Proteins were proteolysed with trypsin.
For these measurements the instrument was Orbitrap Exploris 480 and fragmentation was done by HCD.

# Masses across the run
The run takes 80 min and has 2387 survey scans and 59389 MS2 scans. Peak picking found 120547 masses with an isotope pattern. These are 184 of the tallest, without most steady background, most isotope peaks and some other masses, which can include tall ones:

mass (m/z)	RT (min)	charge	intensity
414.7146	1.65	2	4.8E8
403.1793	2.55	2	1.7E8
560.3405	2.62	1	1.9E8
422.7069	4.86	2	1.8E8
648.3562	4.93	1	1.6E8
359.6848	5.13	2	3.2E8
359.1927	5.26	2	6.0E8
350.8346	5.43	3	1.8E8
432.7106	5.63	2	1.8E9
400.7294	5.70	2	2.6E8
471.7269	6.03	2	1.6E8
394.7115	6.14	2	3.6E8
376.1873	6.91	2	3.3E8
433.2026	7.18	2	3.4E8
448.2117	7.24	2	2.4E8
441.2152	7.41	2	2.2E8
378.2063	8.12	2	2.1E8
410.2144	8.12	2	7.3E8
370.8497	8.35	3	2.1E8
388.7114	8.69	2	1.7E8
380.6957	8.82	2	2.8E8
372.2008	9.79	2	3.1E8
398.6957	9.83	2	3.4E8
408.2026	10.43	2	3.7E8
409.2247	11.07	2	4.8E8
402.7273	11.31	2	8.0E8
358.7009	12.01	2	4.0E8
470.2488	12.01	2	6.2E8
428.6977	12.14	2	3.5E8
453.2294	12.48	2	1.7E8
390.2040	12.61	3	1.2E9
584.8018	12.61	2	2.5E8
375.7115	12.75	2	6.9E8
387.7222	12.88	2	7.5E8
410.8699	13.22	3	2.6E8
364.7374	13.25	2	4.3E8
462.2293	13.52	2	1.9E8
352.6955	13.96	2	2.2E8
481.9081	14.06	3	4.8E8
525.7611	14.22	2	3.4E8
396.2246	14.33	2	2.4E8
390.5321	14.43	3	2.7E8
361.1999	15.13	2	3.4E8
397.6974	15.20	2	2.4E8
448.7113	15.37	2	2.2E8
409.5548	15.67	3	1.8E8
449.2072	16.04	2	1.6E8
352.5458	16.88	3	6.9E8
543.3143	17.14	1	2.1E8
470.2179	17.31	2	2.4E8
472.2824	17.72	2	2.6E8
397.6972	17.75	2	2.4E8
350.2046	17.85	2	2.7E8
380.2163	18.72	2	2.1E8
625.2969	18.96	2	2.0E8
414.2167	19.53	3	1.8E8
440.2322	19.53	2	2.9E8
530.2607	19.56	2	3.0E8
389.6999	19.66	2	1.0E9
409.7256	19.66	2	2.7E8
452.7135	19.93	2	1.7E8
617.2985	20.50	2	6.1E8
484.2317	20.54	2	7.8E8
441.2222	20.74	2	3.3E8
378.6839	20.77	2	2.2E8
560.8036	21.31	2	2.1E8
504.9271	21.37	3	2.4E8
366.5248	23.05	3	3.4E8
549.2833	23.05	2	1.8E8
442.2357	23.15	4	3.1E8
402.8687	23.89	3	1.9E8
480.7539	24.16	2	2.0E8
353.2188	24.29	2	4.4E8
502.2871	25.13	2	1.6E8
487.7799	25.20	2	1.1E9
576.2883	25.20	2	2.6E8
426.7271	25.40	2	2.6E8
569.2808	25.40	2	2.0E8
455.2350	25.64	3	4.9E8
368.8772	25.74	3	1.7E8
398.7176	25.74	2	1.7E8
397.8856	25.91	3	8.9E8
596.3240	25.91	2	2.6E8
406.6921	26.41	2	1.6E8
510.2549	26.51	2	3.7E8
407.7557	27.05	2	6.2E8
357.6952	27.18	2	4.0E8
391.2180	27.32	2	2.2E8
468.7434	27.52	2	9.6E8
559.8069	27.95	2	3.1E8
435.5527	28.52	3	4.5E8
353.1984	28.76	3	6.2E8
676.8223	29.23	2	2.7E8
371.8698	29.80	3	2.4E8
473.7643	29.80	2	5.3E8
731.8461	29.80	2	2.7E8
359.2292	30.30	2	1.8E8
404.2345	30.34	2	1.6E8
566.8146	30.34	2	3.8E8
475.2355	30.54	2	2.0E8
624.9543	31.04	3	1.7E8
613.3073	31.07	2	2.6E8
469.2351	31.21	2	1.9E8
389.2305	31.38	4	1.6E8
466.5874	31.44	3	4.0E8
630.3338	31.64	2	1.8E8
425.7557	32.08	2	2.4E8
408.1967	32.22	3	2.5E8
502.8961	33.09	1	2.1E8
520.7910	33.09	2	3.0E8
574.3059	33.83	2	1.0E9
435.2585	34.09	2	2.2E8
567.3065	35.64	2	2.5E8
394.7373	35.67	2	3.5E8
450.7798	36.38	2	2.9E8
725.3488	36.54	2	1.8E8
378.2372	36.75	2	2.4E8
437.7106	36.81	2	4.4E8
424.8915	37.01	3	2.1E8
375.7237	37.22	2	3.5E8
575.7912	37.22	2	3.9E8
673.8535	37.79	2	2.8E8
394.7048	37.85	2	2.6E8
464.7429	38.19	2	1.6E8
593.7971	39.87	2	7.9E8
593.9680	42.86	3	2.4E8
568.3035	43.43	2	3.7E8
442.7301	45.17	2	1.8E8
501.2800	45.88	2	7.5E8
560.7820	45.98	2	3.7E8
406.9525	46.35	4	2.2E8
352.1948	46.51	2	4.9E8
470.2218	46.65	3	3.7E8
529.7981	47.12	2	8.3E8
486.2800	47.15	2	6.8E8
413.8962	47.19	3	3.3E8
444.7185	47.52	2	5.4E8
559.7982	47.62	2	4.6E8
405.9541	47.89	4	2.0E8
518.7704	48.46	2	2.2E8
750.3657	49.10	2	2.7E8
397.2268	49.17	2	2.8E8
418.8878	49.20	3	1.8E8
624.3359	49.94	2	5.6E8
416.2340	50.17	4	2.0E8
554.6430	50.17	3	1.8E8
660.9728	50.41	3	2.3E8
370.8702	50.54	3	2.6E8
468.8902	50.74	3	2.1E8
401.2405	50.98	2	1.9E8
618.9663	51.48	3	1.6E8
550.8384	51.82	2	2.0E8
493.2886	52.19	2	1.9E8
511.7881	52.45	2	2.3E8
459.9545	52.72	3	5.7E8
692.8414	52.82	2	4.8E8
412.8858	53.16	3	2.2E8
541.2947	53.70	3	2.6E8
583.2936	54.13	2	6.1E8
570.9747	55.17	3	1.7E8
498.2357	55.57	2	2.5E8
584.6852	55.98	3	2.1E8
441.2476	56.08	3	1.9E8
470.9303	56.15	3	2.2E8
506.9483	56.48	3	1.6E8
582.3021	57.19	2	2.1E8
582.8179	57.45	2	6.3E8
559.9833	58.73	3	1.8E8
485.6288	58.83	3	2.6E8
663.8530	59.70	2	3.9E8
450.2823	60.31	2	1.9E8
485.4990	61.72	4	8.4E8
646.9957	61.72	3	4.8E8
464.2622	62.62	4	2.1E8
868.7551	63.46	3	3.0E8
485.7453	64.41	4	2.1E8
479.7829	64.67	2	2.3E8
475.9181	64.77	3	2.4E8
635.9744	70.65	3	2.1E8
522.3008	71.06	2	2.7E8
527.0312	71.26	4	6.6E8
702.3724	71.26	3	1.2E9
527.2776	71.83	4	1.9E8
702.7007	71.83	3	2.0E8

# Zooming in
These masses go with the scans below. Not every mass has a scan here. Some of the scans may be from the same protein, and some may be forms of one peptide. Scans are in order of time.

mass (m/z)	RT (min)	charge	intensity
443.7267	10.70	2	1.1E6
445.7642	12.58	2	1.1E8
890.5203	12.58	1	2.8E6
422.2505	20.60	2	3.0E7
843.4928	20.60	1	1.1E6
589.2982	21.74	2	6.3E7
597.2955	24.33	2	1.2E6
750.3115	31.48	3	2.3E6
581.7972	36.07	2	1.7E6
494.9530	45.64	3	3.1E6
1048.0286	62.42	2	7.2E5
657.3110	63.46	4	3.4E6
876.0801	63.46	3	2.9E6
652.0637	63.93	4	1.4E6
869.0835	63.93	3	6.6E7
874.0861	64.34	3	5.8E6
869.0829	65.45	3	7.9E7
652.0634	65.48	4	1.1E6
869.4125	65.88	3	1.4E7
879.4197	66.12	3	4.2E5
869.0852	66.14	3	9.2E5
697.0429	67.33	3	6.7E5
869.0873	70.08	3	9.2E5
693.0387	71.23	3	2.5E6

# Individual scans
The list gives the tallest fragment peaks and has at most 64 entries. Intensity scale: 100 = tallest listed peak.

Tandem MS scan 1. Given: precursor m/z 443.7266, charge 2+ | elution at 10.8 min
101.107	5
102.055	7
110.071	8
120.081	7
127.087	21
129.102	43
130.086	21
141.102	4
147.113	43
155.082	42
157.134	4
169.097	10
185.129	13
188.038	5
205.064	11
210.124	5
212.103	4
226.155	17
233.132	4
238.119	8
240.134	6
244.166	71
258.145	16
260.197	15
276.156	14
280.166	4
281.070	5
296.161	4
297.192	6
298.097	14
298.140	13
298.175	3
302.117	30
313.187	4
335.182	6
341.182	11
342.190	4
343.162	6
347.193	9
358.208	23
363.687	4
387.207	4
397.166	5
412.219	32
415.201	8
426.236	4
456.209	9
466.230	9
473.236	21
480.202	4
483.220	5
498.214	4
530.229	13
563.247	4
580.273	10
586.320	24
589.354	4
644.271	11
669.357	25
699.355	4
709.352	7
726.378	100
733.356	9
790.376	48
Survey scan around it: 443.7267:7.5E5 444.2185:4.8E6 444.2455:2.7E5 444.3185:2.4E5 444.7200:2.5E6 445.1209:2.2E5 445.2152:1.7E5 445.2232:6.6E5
Plausible peptides:
* C[Carbamidomethyl]HVTIEK [0.75]
Annotation: [(101.107, "Imm-K"), (102.055, "Imm-E"), (110.071, "Imm-H"), (129.102, "y1-18"), (130.086, "y1-17"), (147.113, "y1"), (258.145, "y2-18"), (276.156, "y2"), (298.097, "b2"), (397.166, "b3"), (480.202, "b4-18"), (498.214, "b4"), (589.354, "y5")]

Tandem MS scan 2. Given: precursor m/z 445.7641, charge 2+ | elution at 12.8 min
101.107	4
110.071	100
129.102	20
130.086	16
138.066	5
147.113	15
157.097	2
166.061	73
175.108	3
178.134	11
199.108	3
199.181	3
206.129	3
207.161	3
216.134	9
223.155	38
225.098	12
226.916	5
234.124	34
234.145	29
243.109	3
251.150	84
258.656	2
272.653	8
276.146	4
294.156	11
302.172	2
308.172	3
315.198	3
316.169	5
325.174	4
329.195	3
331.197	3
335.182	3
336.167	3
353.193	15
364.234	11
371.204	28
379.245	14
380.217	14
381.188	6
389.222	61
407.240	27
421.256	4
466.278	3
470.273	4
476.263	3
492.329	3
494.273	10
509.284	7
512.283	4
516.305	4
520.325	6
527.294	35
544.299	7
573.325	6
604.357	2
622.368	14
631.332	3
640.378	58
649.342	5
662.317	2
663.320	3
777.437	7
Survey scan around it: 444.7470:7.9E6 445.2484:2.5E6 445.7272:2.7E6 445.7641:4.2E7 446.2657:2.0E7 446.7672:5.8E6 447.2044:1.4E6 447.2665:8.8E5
Plausible peptides:
* IHLGVHSK [0.99]
Annotation: [(101.107, "Imm-K"), (110.071, "Imm-H"), (129.102, "y1-18"), (130.086, "y1-17"), (147.113, "y1"), (157.097, "int GV"), (216.134, "y2-18"), (223.155, "a2"), (225.098, "int HS"), (234.145, "y2"), (251.150, "b2"), (294.156, "int GVH"), (308.172, "int HLG"), (329.195, "b6^2+"), (353.193, "y3-18"), (364.234, "b3"), (371.204, "y3"), (380.217, "y7-18^2+"), (381.188, "int GVHS"), (389.222, "y7^2+"), (407.240, "int HLGV"), (421.256, "b4"), (470.273, "y4"), (492.329, "a5"), (509.284, "y5-18"), (520.325, "b5"), (527.294, "y5"), (622.368, "y6-18"), (640.378, "y6"), (777.437, "y7")]

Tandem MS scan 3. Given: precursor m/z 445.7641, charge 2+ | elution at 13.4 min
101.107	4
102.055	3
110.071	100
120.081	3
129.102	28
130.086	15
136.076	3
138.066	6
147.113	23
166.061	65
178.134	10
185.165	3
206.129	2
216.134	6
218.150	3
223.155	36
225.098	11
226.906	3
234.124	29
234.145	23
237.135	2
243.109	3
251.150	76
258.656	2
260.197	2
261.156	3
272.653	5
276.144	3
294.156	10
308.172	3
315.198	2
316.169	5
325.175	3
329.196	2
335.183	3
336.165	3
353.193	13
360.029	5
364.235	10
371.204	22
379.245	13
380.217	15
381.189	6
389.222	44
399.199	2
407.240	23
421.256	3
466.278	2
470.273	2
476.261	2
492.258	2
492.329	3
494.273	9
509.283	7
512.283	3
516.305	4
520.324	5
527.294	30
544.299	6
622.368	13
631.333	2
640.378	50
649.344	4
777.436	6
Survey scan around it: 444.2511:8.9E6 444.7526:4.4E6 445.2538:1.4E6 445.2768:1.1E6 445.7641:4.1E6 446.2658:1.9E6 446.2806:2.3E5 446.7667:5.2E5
Same precursor as scan 2. Recurring here: that scan's y1, y2, y3, y4, y5, y6, y7 and y7^2+.
Plausible peptides:
* IHLGVHSK [0.99]
Annotation: [(101.107, "Imm-K"), (110.071, "Imm-H"), (129.102, "y1-18"), (130.086, "y1-17"), (147.113, "y1"), (216.134, "y2-18"), (223.155, "a2"), (225.098, "int HS"), (234.145, "y2"), (237.135, "int VH"), (251.150, "b2"), (294.156, "int GVH"), (308.172, "int HLG"), (329.196, "b6^2+"), (353.193, "y3-18"), (364.235, "b3"), (371.204, "y3"), (380.217, "y7-18^2+"), (381.189, "int GVHS"), (389.222, "y7^2+"), (407.240, "int HLGV"), (421.256, "b4"), (470.273, "y4"), (492.329, "a5"), (509.283, "y5-18"), (520.324, "b5"), (527.294, "y5"), (622.368, "y6-18"), (640.378, "y6"), (777.436, "y7")]

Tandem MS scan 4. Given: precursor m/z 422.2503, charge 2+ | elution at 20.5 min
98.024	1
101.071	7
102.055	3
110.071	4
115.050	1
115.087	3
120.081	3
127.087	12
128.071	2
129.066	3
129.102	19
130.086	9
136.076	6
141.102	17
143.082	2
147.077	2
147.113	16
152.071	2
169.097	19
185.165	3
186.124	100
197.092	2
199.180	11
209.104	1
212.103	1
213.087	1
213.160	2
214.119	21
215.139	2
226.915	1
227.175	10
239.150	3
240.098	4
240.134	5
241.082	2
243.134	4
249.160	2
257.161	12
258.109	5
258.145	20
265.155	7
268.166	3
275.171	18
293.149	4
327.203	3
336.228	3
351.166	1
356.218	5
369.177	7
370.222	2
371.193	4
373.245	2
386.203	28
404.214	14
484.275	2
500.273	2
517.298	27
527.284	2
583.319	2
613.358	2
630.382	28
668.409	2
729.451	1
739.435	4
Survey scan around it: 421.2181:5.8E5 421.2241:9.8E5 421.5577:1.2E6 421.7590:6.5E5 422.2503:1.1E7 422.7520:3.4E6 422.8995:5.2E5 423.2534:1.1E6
Plausible peptides:
* NVIIEQK [0.98]
Annotation: [(101.071, "Imm-Q"), (102.055, "Imm-E"), (129.102, "y1-18"), (130.086, "y1-17"), (147.113, "y1"), (185.165, "int VI-28"), (186.124, "a2"), (197.092, "b2-17"), (199.180, "int II-28"), (213.160, "int VI"), (214.119, "b2"), (215.139, "int IE-28"), (227.175, "int II"), (240.098, "int EQ-18"), (243.134, "int IE"), (257.161, "y2-18"), (258.109, "int EQ"), (258.145, "y2-17"), (275.171, "y2"), (327.203, "b3"), (356.218, "int IIE"), (371.193, "int IEQ"), (386.203, "y3-18"), (404.214, "y3"), (484.275, "int IIEQ"), (500.273, "y4-17"), (517.298, "y4"), (613.358, "y5-17"), (630.382, "y5"), (729.451, "y6")]

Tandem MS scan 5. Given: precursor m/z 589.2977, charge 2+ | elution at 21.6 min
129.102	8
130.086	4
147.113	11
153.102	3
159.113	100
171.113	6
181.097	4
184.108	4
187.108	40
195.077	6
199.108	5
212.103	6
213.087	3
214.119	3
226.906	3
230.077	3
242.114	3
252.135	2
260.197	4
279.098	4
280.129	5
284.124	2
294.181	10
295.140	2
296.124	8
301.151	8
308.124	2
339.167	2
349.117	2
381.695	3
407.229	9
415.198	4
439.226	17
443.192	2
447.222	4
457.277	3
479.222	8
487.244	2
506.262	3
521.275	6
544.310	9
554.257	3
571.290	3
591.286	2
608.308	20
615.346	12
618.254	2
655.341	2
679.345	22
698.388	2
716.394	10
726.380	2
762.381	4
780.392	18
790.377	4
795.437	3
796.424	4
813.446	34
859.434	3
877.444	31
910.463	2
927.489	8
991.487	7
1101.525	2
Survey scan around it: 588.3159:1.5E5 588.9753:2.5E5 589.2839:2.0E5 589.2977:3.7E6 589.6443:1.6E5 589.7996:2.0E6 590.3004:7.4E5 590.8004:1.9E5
Plausible peptides:
* SVNPTASNM[Oxidation]LK [0.99]
Annotation: [(129.102, "y1-18"), (130.086, "y1-17"), (147.113, "y1"), (159.113, "a2"), (171.113, "int PT-28"), (181.097, "int PT-18"), (184.108, "int NP-28"), (187.108, "b2"), (199.108, "int PT"), (212.103, "int NP"), (214.119, "int VN"), (260.197, "y2"), (284.124, "b3-17"), (301.151, "b3"), (349.117, "int SNM[Oxidation]"), (381.695, "y7-18^2+"), (407.229, "y3"), (439.226, "y8^2+"), (457.277, "y4-64"), (487.244, "y9-18^2+"), (521.275, "y4"), (544.310, "y5-64"), (591.286, "y5-17"), (608.308, "y5"), (615.346, "y6-64"), (618.254, "int PTASNM[Oxidation]"), (679.345, "y6"), (716.394, "y7-64"), (762.381, "y7-18"), (780.392, "y7"), (813.446, "y8-64"), (859.434, "y8-18"), (877.444, "y8"), (927.489, "y9-64"), (991.487, "y9")]

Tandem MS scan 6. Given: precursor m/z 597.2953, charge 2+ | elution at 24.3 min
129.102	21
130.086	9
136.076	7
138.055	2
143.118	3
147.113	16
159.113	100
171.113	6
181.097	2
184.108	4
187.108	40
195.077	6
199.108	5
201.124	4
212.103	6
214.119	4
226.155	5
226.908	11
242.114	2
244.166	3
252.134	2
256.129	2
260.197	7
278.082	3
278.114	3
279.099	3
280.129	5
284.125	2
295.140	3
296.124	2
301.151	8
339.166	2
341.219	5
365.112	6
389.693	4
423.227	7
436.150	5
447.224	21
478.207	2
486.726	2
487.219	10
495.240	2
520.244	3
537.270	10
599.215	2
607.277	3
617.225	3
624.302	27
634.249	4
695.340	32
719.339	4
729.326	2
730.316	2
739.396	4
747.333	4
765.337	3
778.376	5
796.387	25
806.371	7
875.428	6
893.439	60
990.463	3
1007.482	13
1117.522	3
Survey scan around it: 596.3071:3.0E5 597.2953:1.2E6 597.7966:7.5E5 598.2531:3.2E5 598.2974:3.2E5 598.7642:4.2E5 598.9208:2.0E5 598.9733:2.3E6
Against scan 5, this peptide measures about 16.00 Da heavier. Shared peaks include scan 5's b2, b3, y1 and y2. Moved by the same mass: that scan's y3 to 423.227, y4 to 537.270, y5 to 624.302, y6 to 695.340, y7 to 796.387.
Plausible peptides:
* SVNPTASNM[Dioxidation]LK [0.90]
Annotation: [(129.102, "y1-18"), (130.086, "y1-17"), (147.113, "y1"), (159.113, "a2"), (171.113, "int PT-28"), (181.097, "int PT-18"), (184.108, "int NP-28"), (187.108, "b2"), (199.108, "int PT"), (212.103, "int NP"), (214.119, "int VN"), (260.197, "y2"), (278.082, "int NM[Dioxidation]"), (284.125, "b3-17"), (301.151, "b3"), (339.166, "y6-18^2+"), (365.112, "int SNM[Dioxidation]"), (389.693, "y7-18^2+"), (423.227, "y3"), (436.150, "int ASNM[Dioxidation]"), (447.224, "y8^2+"), (495.240, "y9-18^2+"), (520.244, "y4-17"), (537.270, "y4"), (607.277, "y5-17"), (624.302, "y5"), (634.249, "int PTASNM[Dioxidation]"), (695.340, "y6"), (778.376, "y7-18"), (796.387, "y7"), (875.428, "y8-18"), (893.439, "y8"), (990.463, "y9-17"), (1007.482, "y9")]

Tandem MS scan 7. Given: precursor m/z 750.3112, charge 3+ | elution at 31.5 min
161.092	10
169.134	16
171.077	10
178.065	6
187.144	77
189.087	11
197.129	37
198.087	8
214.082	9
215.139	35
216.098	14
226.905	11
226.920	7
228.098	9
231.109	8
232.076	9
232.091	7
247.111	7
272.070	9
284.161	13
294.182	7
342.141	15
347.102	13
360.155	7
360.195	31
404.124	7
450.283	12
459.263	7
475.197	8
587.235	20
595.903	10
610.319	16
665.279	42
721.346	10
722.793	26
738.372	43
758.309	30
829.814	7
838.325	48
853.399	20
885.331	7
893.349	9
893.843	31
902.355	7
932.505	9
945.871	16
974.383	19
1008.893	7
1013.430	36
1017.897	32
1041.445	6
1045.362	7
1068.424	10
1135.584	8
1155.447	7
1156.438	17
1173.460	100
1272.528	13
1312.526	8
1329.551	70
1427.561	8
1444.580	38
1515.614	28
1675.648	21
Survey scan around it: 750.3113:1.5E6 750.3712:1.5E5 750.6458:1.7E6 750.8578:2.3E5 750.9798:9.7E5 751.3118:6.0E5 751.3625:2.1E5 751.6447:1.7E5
Plausible peptides:
* LTSGSQC[Carbamidomethyl]ADGVC[Carbamidomethyl]C[Carbamidomethyl]DQC[Carbamidomethyl]RFK [0.99]
Annotation: [(161.092, "int TS-28"), (171.077, "int TS-18"), (187.144, "a2"), (189.087, "int TS"), (197.129, "b2-18"), (198.087, "int SQ-18"), (214.082, "int SGS-18"), (215.139, "b2"), (216.098, "int SQ"), (232.076, "int C[Carbamidomethyl]A"), (232.091, "int SGS"), (284.161, "b3-18"), (294.182, "y2"), (347.102, "int C[Carbamidomethyl]AD"), (360.155, "int SGSQ"), (404.124, "int C[Carbamidomethyl]DQ"), (450.283, "y3"), (587.235, "y8^2+"), (610.319, "y4"), (665.279, "y10^2+"), (721.346, "y5-17"), (722.793, "y11^2+"), (738.372, "y5"), (758.309, "y12^2+"), (829.814, "y13-17^2+"), (838.325, "y13^2+"), (853.399, "y6"), (893.349, "y14-18^2+"), (893.843, "y14-17^2+"), (902.355, "y14^2+"), (945.871, "y15^2+"), (974.383, "y16^2+"), (1008.893, "y17-18^2+"), (1013.430, "y7"), (1017.897, "y17^2+"), (1068.424, "y18^2+"), (1155.447, "y8-18"), (1156.438, "y8-17"), (1173.460, "y8"), (1272.528, "y9"), (1312.526, "y10-17"), (1329.551, "y10"), (1427.561, "y11-17"), (1444.580, "y11"), (1515.614, "y12"), (1675.648, "y13")]

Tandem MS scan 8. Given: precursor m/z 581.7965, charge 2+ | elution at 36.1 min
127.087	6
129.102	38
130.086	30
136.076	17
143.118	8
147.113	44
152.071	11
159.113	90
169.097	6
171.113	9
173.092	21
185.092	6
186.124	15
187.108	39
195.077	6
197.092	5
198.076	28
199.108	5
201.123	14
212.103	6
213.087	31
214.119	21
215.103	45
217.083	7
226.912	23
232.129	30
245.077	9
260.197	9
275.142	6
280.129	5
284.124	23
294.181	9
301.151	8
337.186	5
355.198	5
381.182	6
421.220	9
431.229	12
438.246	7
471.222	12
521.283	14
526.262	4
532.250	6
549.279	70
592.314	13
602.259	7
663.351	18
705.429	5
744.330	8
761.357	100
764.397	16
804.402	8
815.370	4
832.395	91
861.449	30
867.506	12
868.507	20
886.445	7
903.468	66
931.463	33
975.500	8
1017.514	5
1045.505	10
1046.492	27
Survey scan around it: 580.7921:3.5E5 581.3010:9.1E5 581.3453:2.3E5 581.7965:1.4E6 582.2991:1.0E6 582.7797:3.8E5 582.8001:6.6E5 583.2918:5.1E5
Plausible peptides:
* SVNPTASNMLK isolated at M+1 [0.85]
Annotation: [(129.102, "y1-18"), (130.086, "y1-17"), (147.113, "y1"), (159.113, "a2"), (169.097, "b2-18"), (187.108, "b2"), (260.197, "y2"), (284.124, "b3-17"), (301.151, "b3"), (431.229, "y8^2+"), (471.222, "int PTASN"), (592.314, "y5"), (602.259, "int PTASNM"), (663.351, "y6"), (764.397, "y7"), (861.449, "y8"), (975.500, "y9")]

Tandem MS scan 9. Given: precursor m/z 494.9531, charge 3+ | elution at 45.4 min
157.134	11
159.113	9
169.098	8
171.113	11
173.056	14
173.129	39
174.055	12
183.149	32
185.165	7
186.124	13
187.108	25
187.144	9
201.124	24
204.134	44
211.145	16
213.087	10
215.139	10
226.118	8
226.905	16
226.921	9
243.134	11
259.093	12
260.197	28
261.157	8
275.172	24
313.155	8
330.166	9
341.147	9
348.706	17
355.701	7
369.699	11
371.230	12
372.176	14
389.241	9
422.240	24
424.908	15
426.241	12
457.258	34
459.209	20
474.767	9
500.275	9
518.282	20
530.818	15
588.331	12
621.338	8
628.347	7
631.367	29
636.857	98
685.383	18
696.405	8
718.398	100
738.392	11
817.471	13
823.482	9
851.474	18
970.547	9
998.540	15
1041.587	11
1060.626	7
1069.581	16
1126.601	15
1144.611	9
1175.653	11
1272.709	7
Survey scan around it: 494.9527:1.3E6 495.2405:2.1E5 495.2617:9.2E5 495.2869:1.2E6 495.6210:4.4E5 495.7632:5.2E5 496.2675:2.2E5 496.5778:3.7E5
Plausible peptides:
* IPPDQQRLIFAGK [0.99]
Annotation: [(183.149, "a2"), (186.124, "y2-18"), (187.108, "y2-17"), (204.134, "y2"), (211.145, "b2"), (275.172, "y3"), (341.147, "int PDQ"), (422.240, "y4"), (424.908, "y11^3+"), (457.258, "y12^3+"), (474.767, "b8^2+"), (530.818, "y9^2+"), (588.331, "y10^2+"), (628.347, "y11-17^2+"), (636.857, "y11^2+"), (685.383, "y12^2+"), (738.392, "int PDQQRL"), (1060.626, "y9"), (1175.653, "y10"), (1272.709, "y11")]

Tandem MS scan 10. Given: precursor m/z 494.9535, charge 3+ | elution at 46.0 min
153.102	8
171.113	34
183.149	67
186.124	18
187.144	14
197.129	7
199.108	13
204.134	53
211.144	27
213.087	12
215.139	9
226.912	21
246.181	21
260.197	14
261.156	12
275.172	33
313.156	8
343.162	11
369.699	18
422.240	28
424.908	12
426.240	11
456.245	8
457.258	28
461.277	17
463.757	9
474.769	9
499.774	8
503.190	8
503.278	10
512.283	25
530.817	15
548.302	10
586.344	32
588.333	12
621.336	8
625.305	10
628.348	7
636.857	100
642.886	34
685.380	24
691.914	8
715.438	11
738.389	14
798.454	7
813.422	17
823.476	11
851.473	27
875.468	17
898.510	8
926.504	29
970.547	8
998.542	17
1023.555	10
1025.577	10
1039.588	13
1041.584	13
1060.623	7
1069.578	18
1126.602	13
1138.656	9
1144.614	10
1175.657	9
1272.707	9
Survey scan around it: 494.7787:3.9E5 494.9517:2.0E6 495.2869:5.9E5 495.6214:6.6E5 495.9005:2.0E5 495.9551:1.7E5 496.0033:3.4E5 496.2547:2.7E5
The same precursor as scan 9. The peaks in common include that scan's y9^2+, y10, y10^2+, y11, y11^2+, y11^3+, y12^2+ and y12^3+.
Plausible peptides:
* IPPDQQRLIFAGK [0.99]
Annotation: [(183.149, "a2"), (186.124, "y2-18"), (204.134, "y2"), (211.144, "b2"), (275.172, "y3"), (422.240, "y4"), (424.908, "y11^3+"), (457.258, "y12^3+"), (474.769, "b8^2+"), (530.817, "y9^2+"), (588.333, "y10^2+"), (625.305, "int PDQQR"), (628.348, "y11-17^2+"), (636.857, "y11^2+"), (685.380, "y12^2+"), (738.389, "int PDQQRL"), (1060.623, "y9"), (1175.657, "y10"), (1272.707, "y11")]

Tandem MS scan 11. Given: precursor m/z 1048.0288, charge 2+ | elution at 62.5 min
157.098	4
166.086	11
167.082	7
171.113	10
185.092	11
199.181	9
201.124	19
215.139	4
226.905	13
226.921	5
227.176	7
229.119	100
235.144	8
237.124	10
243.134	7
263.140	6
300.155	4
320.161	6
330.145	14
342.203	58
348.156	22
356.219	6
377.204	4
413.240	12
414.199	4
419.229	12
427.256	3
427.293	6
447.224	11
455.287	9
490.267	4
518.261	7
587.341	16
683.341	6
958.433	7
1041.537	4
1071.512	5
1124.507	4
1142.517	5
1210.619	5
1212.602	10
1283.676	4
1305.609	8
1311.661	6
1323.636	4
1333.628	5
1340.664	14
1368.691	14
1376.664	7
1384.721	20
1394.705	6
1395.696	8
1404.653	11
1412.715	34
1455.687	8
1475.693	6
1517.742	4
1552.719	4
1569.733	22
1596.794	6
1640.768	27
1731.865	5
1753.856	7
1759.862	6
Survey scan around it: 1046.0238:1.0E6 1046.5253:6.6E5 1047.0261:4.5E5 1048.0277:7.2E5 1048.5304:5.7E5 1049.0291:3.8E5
Plausible peptides:
* VEIIANDQGNRTTPSYVAF [0.99]
Annotation: [(157.098, "int PS-28"), (166.086, "y1"), (167.082, "int PS-18"), (171.113, "int VA"), (185.092, "int PS"), (199.181, "int II-28"), (201.124, "a2"), (215.139, "int EI-28"), (227.176, "int II"), (229.119, "b2"), (235.144, "int YV-28"), (237.124, "y2"), (243.134, "int EI"), (263.140, "int YV"), (300.155, "int TTP"), (330.145, "int PSY-18"), (342.203, "b3"), (348.156, "int PSY"), (356.219, "int EII"), (414.199, "int IAND"), (427.256, "int EIIA"), (427.293, "a4"), (447.224, "int PSYV"), (455.287, "b4"), (518.261, "int PSYVA"), (683.341, "y6"), (1041.537, "y9"), (1210.619, "b11"), (1212.602, "y11"), (1283.676, "a12"), (1311.661, "b12"), (1323.636, "y12-17"), (1340.664, "y12"), (1384.721, "a13"), (1394.705, "b13-18"), (1395.696, "b13-17"), (1412.715, "b13"), (1455.687, "y13"), (1569.733, "y14"), (1596.794, "b15"), (1640.768, "y15"), (1731.865, "a16"), (1753.856, "y16"), (1759.862, "b16")]

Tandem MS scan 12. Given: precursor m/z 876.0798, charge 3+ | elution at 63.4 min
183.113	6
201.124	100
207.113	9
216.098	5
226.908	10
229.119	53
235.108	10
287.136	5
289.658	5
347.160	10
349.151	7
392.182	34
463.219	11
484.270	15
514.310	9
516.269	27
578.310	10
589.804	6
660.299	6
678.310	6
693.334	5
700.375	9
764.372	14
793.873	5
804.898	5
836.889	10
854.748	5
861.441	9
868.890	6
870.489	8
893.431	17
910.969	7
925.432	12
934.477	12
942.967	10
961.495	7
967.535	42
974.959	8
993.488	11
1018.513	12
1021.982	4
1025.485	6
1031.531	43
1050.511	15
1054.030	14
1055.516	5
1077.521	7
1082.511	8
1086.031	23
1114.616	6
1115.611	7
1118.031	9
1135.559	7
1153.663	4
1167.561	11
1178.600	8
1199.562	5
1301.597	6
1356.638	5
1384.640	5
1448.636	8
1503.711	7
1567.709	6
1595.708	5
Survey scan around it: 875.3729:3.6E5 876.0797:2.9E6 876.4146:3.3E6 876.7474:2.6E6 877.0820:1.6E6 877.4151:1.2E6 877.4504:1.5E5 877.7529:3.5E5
Plausible peptides: unidentified

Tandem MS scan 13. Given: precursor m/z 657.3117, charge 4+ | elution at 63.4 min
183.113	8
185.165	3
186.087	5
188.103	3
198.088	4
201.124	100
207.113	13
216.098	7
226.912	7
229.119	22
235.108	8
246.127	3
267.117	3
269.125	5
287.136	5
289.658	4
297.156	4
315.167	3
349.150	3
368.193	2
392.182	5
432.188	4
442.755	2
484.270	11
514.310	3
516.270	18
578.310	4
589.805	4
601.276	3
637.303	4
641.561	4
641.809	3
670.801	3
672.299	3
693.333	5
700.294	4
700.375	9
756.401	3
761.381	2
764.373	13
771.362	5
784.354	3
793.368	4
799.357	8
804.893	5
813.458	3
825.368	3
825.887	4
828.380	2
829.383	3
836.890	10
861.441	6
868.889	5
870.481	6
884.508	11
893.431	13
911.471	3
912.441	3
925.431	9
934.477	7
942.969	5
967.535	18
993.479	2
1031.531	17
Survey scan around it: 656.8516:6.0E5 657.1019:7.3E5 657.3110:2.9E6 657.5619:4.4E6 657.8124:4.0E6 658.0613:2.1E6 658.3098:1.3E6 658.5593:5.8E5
Plausible peptides: unknown

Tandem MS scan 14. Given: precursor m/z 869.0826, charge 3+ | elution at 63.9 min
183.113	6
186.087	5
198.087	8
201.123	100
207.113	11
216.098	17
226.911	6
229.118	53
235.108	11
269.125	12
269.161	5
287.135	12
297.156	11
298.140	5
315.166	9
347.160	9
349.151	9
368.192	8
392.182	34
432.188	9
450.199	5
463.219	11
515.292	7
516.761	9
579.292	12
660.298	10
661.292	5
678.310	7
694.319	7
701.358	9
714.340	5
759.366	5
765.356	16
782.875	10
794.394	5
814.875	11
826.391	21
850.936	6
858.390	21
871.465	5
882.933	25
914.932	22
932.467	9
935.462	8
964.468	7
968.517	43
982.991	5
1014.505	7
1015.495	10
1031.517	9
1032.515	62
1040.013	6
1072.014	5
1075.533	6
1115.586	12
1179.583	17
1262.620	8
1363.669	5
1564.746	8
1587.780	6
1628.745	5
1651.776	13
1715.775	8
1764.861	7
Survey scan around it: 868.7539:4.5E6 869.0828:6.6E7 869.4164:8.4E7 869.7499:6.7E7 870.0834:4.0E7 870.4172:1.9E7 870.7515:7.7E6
Plausible peptides:
* DLYANTVLSGGSTMYPGIADRM[Oxidation]Q[Deamidated]K [0.99]
Annotation: [(186.087, "int AN"), (198.087, "int NT-18"), (201.123, "a2"), (207.113, "int YA-28"), (216.098, "int NT"), (229.118, "b2"), (235.108, "int YA"), (269.125, "int ANT-18"), (287.135, "int ANT"), (297.156, "int NTV-18"), (315.166, "int NTV"), (349.151, "int YAN"), (392.182, "b3"), (450.199, "int YANT"), (463.219, "b4"), (515.292, "y4-64"), (516.761, "y9^2+"), (579.292, "y4"), (660.298, "b6-18"), (678.310, "b6"), (694.319, "y5"), (701.358, "y6-64"), (714.340, "y12^2+"), (759.366, "b7-18"), (765.356, "y6"), (782.875, "y15-64^2+"), (814.875, "y15^2+"), (826.391, "y16-64^2+"), (858.390, "y16^2+"), (871.465, "y8-64"), (882.933, "y17-64^2+"), (914.932, "y17^2+"), (932.467, "y18-64^2+"), (935.462, "y8"), (964.468, "y18^2+"), (968.517, "y9-64"), (1014.505, "y9-18"), (1015.495, "y9-17"), (1032.515, "y9"), (1040.013, "y20-64^2+"), (1072.014, "y20^2+"), (1262.620, "y11-64"), (1363.669, "y12-64"), (1564.746, "y15-64"), (1628.745, "y15"), (1651.776, "y16-64"), (1715.775, "y16"), (1764.861, "y17-64")]

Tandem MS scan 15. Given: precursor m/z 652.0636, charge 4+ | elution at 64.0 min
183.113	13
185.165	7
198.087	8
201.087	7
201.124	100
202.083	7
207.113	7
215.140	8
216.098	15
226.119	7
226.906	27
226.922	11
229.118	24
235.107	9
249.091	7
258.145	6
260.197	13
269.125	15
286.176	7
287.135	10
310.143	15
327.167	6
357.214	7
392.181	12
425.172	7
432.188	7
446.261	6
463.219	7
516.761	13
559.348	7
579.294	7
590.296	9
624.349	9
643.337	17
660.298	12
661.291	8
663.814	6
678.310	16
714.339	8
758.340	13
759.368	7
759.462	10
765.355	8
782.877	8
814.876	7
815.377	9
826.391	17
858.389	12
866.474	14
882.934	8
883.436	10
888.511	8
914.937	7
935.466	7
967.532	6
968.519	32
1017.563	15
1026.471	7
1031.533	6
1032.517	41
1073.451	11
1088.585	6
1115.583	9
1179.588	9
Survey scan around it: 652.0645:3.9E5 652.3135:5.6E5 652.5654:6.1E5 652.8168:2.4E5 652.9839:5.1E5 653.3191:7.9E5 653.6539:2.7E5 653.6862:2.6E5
The same neutral mass as scan 14, at another charge and at about the same time. The peaks in common include that scan's y6, y8, y9, y9^2+, y12^2+, y15^2+, y16^2+ and y17^2+.
Plausible peptides:
* DLYANTVLSGGSTMYPGIADRM[Oxidation]Q[Deamidated]K [0.98]
Annotation: [(201.124, "a2"), (202.083, "int SGG"), (229.118, "b2"), (258.145, "y2-18"), (269.125, "int ANT-18"), (287.135, "int ANT"), (357.214, "int VLSG"), (392.181, "b3"), (463.219, "b4"), (516.761, "y9^2+"), (579.294, "y4"), (660.298, "b6-18"), (661.291, "b6-17"), (663.814, "y11^2+"), (678.310, "b6"), (714.339, "y12^2+"), (759.368, "b7-18"), (765.355, "y6"), (782.877, "y15-64^2+"), (814.876, "y15^2+"), (815.377, "y15^2+ iso1"), (826.391, "y16-64^2+"), (858.389, "y16^2+"), (882.934, "y17-64^2+"), (883.436, "y17-64^2+ iso1"), (914.937, "y17^2+"), (935.466, "y8"), (968.519, "y9-64"), (1032.517, "y9")]

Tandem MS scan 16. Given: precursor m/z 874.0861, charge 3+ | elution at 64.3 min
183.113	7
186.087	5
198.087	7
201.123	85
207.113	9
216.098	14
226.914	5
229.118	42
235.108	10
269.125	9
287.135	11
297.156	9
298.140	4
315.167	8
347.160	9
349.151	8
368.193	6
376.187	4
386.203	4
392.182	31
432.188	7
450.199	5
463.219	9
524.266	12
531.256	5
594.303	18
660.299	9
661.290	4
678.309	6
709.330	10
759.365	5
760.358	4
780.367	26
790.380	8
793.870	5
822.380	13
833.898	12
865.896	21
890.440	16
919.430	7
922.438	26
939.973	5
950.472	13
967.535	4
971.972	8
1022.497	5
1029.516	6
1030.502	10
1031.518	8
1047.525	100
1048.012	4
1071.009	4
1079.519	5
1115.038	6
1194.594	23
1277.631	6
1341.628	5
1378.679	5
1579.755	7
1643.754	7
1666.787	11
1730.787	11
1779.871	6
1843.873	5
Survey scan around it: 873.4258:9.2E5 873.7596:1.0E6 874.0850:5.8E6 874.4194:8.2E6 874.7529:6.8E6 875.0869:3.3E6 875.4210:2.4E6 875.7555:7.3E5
Against scan 14, this peptide measures about 15.01 Da heavier. Shared peaks include that scan's b2, b3, b4 and b6. Moved by the same mass, divided by the ion's charge: scan 14's y9 to 1047.525, y9^2+ to 524.266, y15 to 1643.754, y15^2+ to 822.380, y16 to 1730.787.
Plausible peptides:
* DLYANTVLSGGSTMYP[Oxidation]GIADRM[Oxidation]QK [0.85]
Annotation: [(186.087, "int AN"), (198.087, "int NT-18"), (201.123, "a2"), (207.113, "int YA-28"), (216.098, "int NT"), (229.118, "b2"), (235.108, "int YA"), (269.125, "int ANT-18"), (287.135, "int ANT"), (297.156, "int NTV-18"), (315.167, "int NTV"), (349.151, "int YAN"), (386.203, "int ANTV"), (392.182, "b3"), (450.199, "int YANT"), (463.219, "b4"), (524.266, "y9^2+"), (660.299, "b6-18"), (678.309, "b6"), (759.365, "b7-18"), (760.358, "b7-17"), (790.380, "y15-64^2+"), (793.870, "y14^2+"), (822.380, "y15^2+"), (833.898, "y16-64^2+"), (865.896, "y16^2+"), (890.440, "y17-64^2+"), (922.438, "y17^2+"), (939.973, "y18-64^2+"), (971.972, "y18^2+"), (1022.497, "y19^2+"), (1029.516, "y9-18"), (1030.502, "y9-17"), (1047.525, "y9"), (1071.009, "y20-17^2+"), (1079.519, "y20^2+"), (1115.038, "y21^2+"), (1277.631, "y11-64"), (1341.628, "y11"), (1378.679, "y12-64"), (1579.755, "y15-64"), (1643.754, "y15"), (1666.787, "y16-64"), (1730.787, "y16"), (1779.871, "y17-64"), (1843.873, "y17")]

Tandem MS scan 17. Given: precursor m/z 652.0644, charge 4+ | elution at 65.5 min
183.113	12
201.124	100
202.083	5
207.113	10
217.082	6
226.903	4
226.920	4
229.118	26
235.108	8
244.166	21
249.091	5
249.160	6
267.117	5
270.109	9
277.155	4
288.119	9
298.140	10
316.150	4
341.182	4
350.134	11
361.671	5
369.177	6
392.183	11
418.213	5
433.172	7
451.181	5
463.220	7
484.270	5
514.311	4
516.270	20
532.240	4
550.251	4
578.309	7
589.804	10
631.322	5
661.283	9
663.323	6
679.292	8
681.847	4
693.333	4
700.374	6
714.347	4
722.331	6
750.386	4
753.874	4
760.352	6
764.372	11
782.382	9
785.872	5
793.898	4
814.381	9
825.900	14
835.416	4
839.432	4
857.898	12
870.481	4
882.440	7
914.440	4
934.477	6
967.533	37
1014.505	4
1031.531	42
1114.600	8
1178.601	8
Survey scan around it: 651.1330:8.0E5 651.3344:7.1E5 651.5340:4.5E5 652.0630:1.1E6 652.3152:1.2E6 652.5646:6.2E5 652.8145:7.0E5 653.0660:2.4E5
Same neutral mass as scan 14, at another charge, but 2 min later. A modification may sit on another residue here, which would move the fragments between the two sites. Shared peaks include scan 14's b2, b3 and b4.
Plausible peptides:
* DLYAN[Deamidated]TVLSGGSTMYPGIADRM[Oxidation]QK [0.90]
Annotation: [(201.124, "a2"), (202.083, "int SGG"), (207.113, "int YA-28"), (217.082, "int N[Deamidated]T"), (229.118, "b2"), (235.108, "int YA"), (249.160, "int LY-28"), (270.109, "int AN[Deamidated]T-18"), (277.155, "int LY"), (288.119, "int AN[Deamidated]T"), (298.140, "int N[Deamidated]TV-18"), (316.150, "int N[Deamidated]TV"), (350.134, "int YAN[Deamidated]"), (392.183, "b3"), (451.181, "int YAN[Deamidated]T"), (463.220, "b4"), (484.270, "y9-64^2+"), (514.311, "y4-64"), (516.270, "y9^2+"), (578.309, "y4"), (631.322, "y11-64^2+"), (661.283, "b6-18"), (663.323, "y11^2+"), (679.292, "b6"), (693.333, "y5"), (700.374, "y6-64"), (753.874, "y14-64^2+"), (760.352, "b7-18"), (764.372, "y6"), (782.382, "y15-64^2+"), (785.872, "y14^2+"), (814.381, "y15^2+"), (825.900, "y16-64^2+"), (857.898, "y16^2+"), (870.481, "y8-64"), (882.440, "y17-64^2+"), (914.440, "y17^2+"), (934.477, "y8"), (967.533, "y9-64"), (1014.505, "y19^2+"), (1031.531, "y9")]

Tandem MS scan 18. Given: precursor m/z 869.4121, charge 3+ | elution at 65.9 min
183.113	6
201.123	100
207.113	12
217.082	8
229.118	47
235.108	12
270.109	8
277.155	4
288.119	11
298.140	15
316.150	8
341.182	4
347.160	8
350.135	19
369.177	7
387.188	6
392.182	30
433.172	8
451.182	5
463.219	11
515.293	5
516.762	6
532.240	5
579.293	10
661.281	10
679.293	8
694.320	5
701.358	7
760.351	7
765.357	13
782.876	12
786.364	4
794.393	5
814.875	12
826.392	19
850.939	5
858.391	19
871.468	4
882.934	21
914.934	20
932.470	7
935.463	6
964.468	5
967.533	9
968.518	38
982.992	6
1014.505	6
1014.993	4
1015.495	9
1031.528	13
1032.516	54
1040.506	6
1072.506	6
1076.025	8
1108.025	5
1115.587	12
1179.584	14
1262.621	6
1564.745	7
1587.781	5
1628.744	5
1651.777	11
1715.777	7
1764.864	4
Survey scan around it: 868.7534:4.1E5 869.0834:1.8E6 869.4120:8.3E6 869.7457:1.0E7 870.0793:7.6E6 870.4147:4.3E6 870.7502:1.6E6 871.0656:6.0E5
Compared with scan 17, this peptide measures about 0.99 Da heavier. Recurring here: scan 17's b2, b3, b4 and b6. Shifted by that mass: that scan's y4 to 579.293, y5 to 694.320, y6 to 765.357, y8 to 935.463, y9 to 1032.516.
Plausible peptides:
* DLYAN[Deamidated]TVLSGGSTMYPGIADRM[Oxidation]Q[Deamidated]K [0.99]
Annotation: [(201.123, "a2"), (207.113, "int YA-28"), (217.082, "int N[Deamidated]T"), (229.118, "b2"), (235.108, "int YA"), (270.109, "int AN[Deamidated]T-18"), (277.155, "int LY"), (288.119, "int AN[Deamidated]T"), (298.140, "int N[Deamidated]TV-18"), (316.150, "int N[Deamidated]TV"), (350.135, "int YAN[Deamidated]"), (387.188, "int AN[Deamidated]TV"), (392.182, "b3"), (451.182, "int YAN[Deamidated]T"), (463.219, "b4"), (515.293, "y4-64"), (516.762, "y9^2+"), (579.293, "y4"), (661.281, "b6-18"), (679.293, "b6"), (694.320, "y5"), (701.358, "y6-64"), (760.351, "b7-18"), (765.357, "y6"), (782.876, "y15-64^2+"), (786.364, "y14^2+"), (814.875, "y15^2+"), (826.392, "y16-64^2+"), (858.391, "y16^2+"), (871.468, "y8-64"), (882.934, "y17-64^2+"), (914.934, "y17^2+"), (932.470, "y18-64^2+"), (935.463, "y8"), (964.468, "y18^2+"), (968.518, "y9-64"), (982.992, "y19-64^2+"), (1014.505, "y9-18"), (1014.993, "y19^2+"), (1015.495, "y9-17"), (1032.516, "y9"), (1040.506, "y20-64^2+"), (1072.506, "y20^2+"), (1076.025, "y21-64^2+"), (1108.025, "y21^2+"), (1262.621, "y11-64"), (1564.745, "y15-64"), (1628.744, "y15"), (1651.777, "y16-64"), (1715.777, "y16"), (1764.864, "y17-64")]

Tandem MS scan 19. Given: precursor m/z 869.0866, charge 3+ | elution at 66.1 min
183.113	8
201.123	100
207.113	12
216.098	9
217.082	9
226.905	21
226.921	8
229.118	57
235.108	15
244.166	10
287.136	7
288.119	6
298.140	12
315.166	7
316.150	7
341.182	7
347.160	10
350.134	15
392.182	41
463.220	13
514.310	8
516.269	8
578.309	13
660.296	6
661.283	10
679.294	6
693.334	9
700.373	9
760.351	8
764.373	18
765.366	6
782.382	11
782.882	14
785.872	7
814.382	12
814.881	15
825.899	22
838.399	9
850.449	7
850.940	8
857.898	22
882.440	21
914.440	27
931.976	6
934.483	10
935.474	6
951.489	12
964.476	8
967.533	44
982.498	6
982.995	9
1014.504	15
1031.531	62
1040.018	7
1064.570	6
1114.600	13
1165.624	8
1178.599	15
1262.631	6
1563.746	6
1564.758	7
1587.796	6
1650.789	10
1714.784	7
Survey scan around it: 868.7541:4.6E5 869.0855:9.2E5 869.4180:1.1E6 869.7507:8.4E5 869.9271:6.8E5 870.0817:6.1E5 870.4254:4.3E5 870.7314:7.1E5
Plausible peptides:
* DLYANTVLSGGSTMYPGIADRM[Oxidation]QK isolated at M+1 [0.85]
* DLYAN[Deamidated]TVLSGGSTMYPGIADRM[Oxidation]QK [0.05]
Either deamidation, or the instrument picked a heavier isotope.
Annotation (best match): [(201.123, "a2"), (207.113, "int YA-28"), (216.098, "int NT"), (229.118, "b2"), (235.108, "int YA"), (287.136, "int ANT"), (315.166, "int NTV"), (392.182, "b3"), (463.220, "b4"), (514.310, "y4-64"), (516.269, "y9^2+"), (578.309, "y4"), (660.296, "b6-18"), (661.283, "b6-17"), (693.334, "y5"), (700.373, "y6-64"), (760.351, "b7-17"), (764.373, "y6"), (782.382, "y15-64^2+"), (782.882, "y15-64^2+ iso1"), (785.872, "y14^2+"), (814.382, "y15^2+"), (814.881, "y15^2+ iso1"), (825.899, "y16-64^2+"), (857.898, "y16^2+"), (882.440, "y17-64^2+"), (914.440, "y17^2+"), (934.483, "y8"), (967.533, "y9-64"), (982.498, "y19-64^2+"), (982.995, "y19-64^2+ iso1"), (1014.504, "y19^2+"), (1031.531, "y9"), (1650.789, "y16-64"), (1714.784, "y16")]

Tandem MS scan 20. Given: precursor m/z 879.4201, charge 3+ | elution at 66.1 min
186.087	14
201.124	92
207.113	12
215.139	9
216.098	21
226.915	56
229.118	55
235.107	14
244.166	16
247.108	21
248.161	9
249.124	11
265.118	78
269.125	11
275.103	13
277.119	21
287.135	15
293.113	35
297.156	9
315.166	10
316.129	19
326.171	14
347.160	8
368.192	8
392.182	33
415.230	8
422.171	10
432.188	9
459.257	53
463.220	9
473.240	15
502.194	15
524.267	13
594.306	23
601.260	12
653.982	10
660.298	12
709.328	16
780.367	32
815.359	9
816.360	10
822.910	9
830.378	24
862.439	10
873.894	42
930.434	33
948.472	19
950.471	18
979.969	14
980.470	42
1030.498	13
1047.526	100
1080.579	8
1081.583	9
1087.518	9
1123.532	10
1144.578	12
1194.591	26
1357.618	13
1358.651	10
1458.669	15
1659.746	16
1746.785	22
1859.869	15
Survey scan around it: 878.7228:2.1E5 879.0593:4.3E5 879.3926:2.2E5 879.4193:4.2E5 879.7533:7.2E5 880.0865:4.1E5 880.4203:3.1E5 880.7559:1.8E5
Compared with scan 16, the neutral mass is about 16.00 Da heavier. Recurring here: that scan's b2, b3, b4, y9 and y9^2+. Shifted by that mass, divided by the ion's charge: that scan's y11 to 1357.618, y15 to 1659.746, y15^2+ to 830.378, y16 to 1746.785, y16^2+ to 873.894.
Plausible peptides:
* DLYANTVLSGGSTM[Oxidation]YPGIADRM[Dioxidation]QK [0.85]
Annotation: [(186.087, "int AN"), (201.124, "a2"), (207.113, "int YA-28"), (216.098, "int NT"), (229.118, "b2"), (235.107, "int YA"), (269.125, "int ANT-18"), (287.135, "int ANT"), (297.156, "int NTV-18"), (315.166, "int NTV"), (392.182, "b3"), (463.220, "b4"), (524.267, "y9^2+"), (594.306, "y4"), (660.298, "b6-18"), (709.328, "y5"), (780.367, "y6"), (830.378, "y15^2+"), (873.894, "y16^2+"), (930.434, "y17^2+"), (950.471, "y8"), (979.969, "y18^2+"), (1030.498, "y19^2+"), (1047.526, "y9"), (1087.518, "y20^2+"), (1357.618, "y11"), (1458.669, "y12"), (1659.746, "y15"), (1746.785, "y16"), (1859.869, "y17")]

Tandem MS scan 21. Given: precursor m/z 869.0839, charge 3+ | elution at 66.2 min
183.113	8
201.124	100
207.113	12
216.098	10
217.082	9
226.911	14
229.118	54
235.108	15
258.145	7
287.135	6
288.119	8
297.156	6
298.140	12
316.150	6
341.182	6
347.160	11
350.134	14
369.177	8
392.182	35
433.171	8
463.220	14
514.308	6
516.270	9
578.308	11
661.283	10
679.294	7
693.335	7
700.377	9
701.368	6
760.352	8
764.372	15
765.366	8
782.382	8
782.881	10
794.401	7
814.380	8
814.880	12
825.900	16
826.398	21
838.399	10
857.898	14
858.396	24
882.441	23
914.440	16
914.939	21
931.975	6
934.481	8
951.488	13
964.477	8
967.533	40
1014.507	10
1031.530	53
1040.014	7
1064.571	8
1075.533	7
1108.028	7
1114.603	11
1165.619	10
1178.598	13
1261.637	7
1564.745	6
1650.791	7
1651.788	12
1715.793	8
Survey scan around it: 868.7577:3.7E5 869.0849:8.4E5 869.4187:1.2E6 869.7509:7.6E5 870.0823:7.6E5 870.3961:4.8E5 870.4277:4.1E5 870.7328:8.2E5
The same neutral mass as scan 17, at another charge. Shared peaks include that scan's y6, y8, y9, y9^2+, y15^2+, y16^2+, y17^2+ and y19^2+.
Plausible peptides:
* DLYAN[Deamidated]TVLSGGSTMYPGIADRM[Oxidation]QK [0.95]
Annotation: [(201.124, "a2"), (207.113, "int YA-28"), (217.082, "int N[Deamidated]T"), (229.118, "b2"), (235.108, "int YA"), (258.145, "y2-17"), (288.119, "int AN[Deamidated]T"), (298.140, "int N[Deamidated]TV-18"), (316.150, "int N[Deamidated]TV"), (350.134, "int YAN[Deamidated]"), (392.182, "b3"), (463.220, "b4"), (514.308, "y4-64"), (516.270, "y9^2+"), (578.308, "y4"), (661.283, "b6-18"), (679.294, "b6"), (693.335, "y5"), (700.377, "y6-64"), (760.352, "b7-18"), (764.372, "y6"), (782.382, "y15-64^2+"), (782.881, "y15-64^2+ iso1"), (814.380, "y15^2+"), (814.880, "y15^2+ iso1"), (825.900, "y16-64^2+"), (826.398, "y16-64^2+ iso1"), (857.898, "y16^2+"), (858.396, "y16^2+ iso1"), (882.441, "y17-64^2+"), (914.440, "y17^2+"), (914.939, "y17^2+ iso1"), (934.481, "y8"), (967.533, "y9-64"), (1014.507, "y19^2+"), (1031.530, "y9"), (1261.637, "y11-64"), (1650.791, "y16-64"), (1651.788, "y16-64 iso1")]

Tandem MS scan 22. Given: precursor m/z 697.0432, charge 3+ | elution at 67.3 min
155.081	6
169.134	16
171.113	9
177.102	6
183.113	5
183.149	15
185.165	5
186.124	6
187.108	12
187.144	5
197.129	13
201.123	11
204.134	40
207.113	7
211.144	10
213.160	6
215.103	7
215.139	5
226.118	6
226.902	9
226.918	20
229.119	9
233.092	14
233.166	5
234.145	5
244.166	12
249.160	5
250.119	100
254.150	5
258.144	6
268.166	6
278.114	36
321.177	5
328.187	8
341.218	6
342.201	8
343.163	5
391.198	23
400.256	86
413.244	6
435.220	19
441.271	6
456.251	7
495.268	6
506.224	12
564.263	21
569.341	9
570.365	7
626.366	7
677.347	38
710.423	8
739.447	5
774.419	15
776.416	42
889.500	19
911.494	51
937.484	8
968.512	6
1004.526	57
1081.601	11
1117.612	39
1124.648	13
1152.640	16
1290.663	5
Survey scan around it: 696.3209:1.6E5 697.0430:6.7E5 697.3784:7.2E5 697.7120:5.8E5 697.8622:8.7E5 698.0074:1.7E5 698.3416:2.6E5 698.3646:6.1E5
Plausible peptides:
* GERILGLGDLGSYGMGIPVGK [0.90]
Annotation: [(186.124, "y2-18"), (187.108, "y2-17"), (204.134, "y2"), (254.150, "int PVG"), (258.144, "int LGS"), (268.166, "int GIP"), (341.218, "int LGLG"), (343.163, "int GLGD"), (400.256, "y4"), (569.341, "b5"), (570.365, "y6"), (626.366, "b6"), (739.447, "b7"), (911.494, "b9"), (1081.601, "b11")]

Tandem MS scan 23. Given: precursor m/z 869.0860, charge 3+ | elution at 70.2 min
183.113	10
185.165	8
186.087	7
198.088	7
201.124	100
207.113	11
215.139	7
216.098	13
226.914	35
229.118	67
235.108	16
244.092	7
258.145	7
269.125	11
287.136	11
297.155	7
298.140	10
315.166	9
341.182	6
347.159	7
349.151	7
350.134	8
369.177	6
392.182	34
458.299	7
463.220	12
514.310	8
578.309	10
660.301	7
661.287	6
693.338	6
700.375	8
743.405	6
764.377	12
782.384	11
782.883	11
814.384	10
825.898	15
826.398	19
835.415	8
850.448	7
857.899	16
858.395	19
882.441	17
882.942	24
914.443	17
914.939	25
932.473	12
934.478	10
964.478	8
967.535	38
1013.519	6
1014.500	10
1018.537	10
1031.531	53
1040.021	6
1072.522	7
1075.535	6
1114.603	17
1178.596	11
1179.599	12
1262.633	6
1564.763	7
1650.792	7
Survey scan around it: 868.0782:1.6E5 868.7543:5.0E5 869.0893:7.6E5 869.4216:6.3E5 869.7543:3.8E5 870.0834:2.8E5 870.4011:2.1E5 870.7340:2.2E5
Plausible peptides:
* DLYANTVLSGGSTMYPGIADRM[Oxidation]QK isolated at M+1 [0.99]
Annotation: [(186.087, "int AN"), (198.088, "int NT-18"), (201.124, "a2"), (207.113, "int YA-28"), (216.098, "int NT"), (229.118, "b2"), (235.108, "int YA"), (258.145, "y2-17"), (269.125, "int ANT-18"), (287.136, "int ANT"), (297.155, "int NTV-18"), (315.166, "int NTV"), (349.151, "int YAN"), (392.182, "b3"), (463.220, "b4"), (514.310, "y4-64"), (578.309, "y4"), (660.301, "b6-18"), (661.287, "b6-17"), (693.338, "y5"), (700.375, "y6-64"), (764.377, "y6"), (782.384, "y15-64^2+"), (782.883, "y15-64^2+ iso1"), (814.384, "y15^2+"), (825.898, "y16-64^2+"), (826.398, "y16-64^2+ iso1"), (857.899, "y16^2+"), (858.395, "y16^2+ iso1"), (882.441, "y17-64^2+"), (882.942, "y17-64^2+ iso1"), (914.443, "y17^2+"), (914.939, "y17^2+ iso1"), (934.478, "y8"), (967.535, "y9-64"), (1013.519, "y9-18"), (1014.500, "y19^2+"), (1031.531, "y9"), (1650.792, "y16-64")]

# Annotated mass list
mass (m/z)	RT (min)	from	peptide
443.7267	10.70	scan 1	C[Carbamidomethyl]HVTIEK (uncertain)
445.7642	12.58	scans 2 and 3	IHLGVHSK
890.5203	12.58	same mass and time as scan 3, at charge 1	IHLGVHSK
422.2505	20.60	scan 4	NVIIEQK
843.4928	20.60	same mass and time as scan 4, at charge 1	NVIIEQK
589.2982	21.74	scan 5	SVNPTASNM[Oxidation]LK
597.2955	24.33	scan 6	SVNPTASNM[Dioxidation]LK
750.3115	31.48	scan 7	LTSGSQC[Carbamidomethyl]ADGVC[Carbamidomethyl]C[Carbamidomethyl]DQC[Carbamidomethyl]RFK
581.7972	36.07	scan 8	SVNPTASNMLK isolated at M+1
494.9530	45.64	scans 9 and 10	IPPDQQRLIFAGK
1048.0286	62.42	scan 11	VEIIANDQGNRTTPSYVAF
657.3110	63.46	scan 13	not assigned
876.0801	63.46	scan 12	not assigned
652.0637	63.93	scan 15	DLYANTVLSGGSTMYPGIADRM[Oxidation]Q[Deamidated]K
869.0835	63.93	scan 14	DLYANTVLSGGSTMYPGIADRM[Oxidation]Q[Deamidated]K
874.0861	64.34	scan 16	DLYANTVLSGGSTMYP[Oxidation]GIADRM[Oxidation]QK
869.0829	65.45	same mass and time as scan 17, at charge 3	DLYAN[Deamidated]TVLSGGSTMYPGIADRM[Oxidation]QK
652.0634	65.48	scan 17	DLYAN[Deamidated]TVLSGGSTMYPGIADRM[Oxidation]QK
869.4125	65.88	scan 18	DLYAN[Deamidated]TVLSGGSTMYPGIADRM[Oxidation]Q[Deamidated]K
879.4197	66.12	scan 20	DLYANTVLSGGSTM[Oxidation]YPGIADRM[Dioxidation]QK
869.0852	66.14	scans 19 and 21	DLYAN[Deamidated]TVLSGGSTMYPGIADRM[Oxidation]QK
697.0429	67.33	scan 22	GERILGLGDLGSYGMGIPVGK
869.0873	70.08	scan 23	DLYANTVLSGGSTMYPGIADRM[Oxidation]QK isolated at M+1
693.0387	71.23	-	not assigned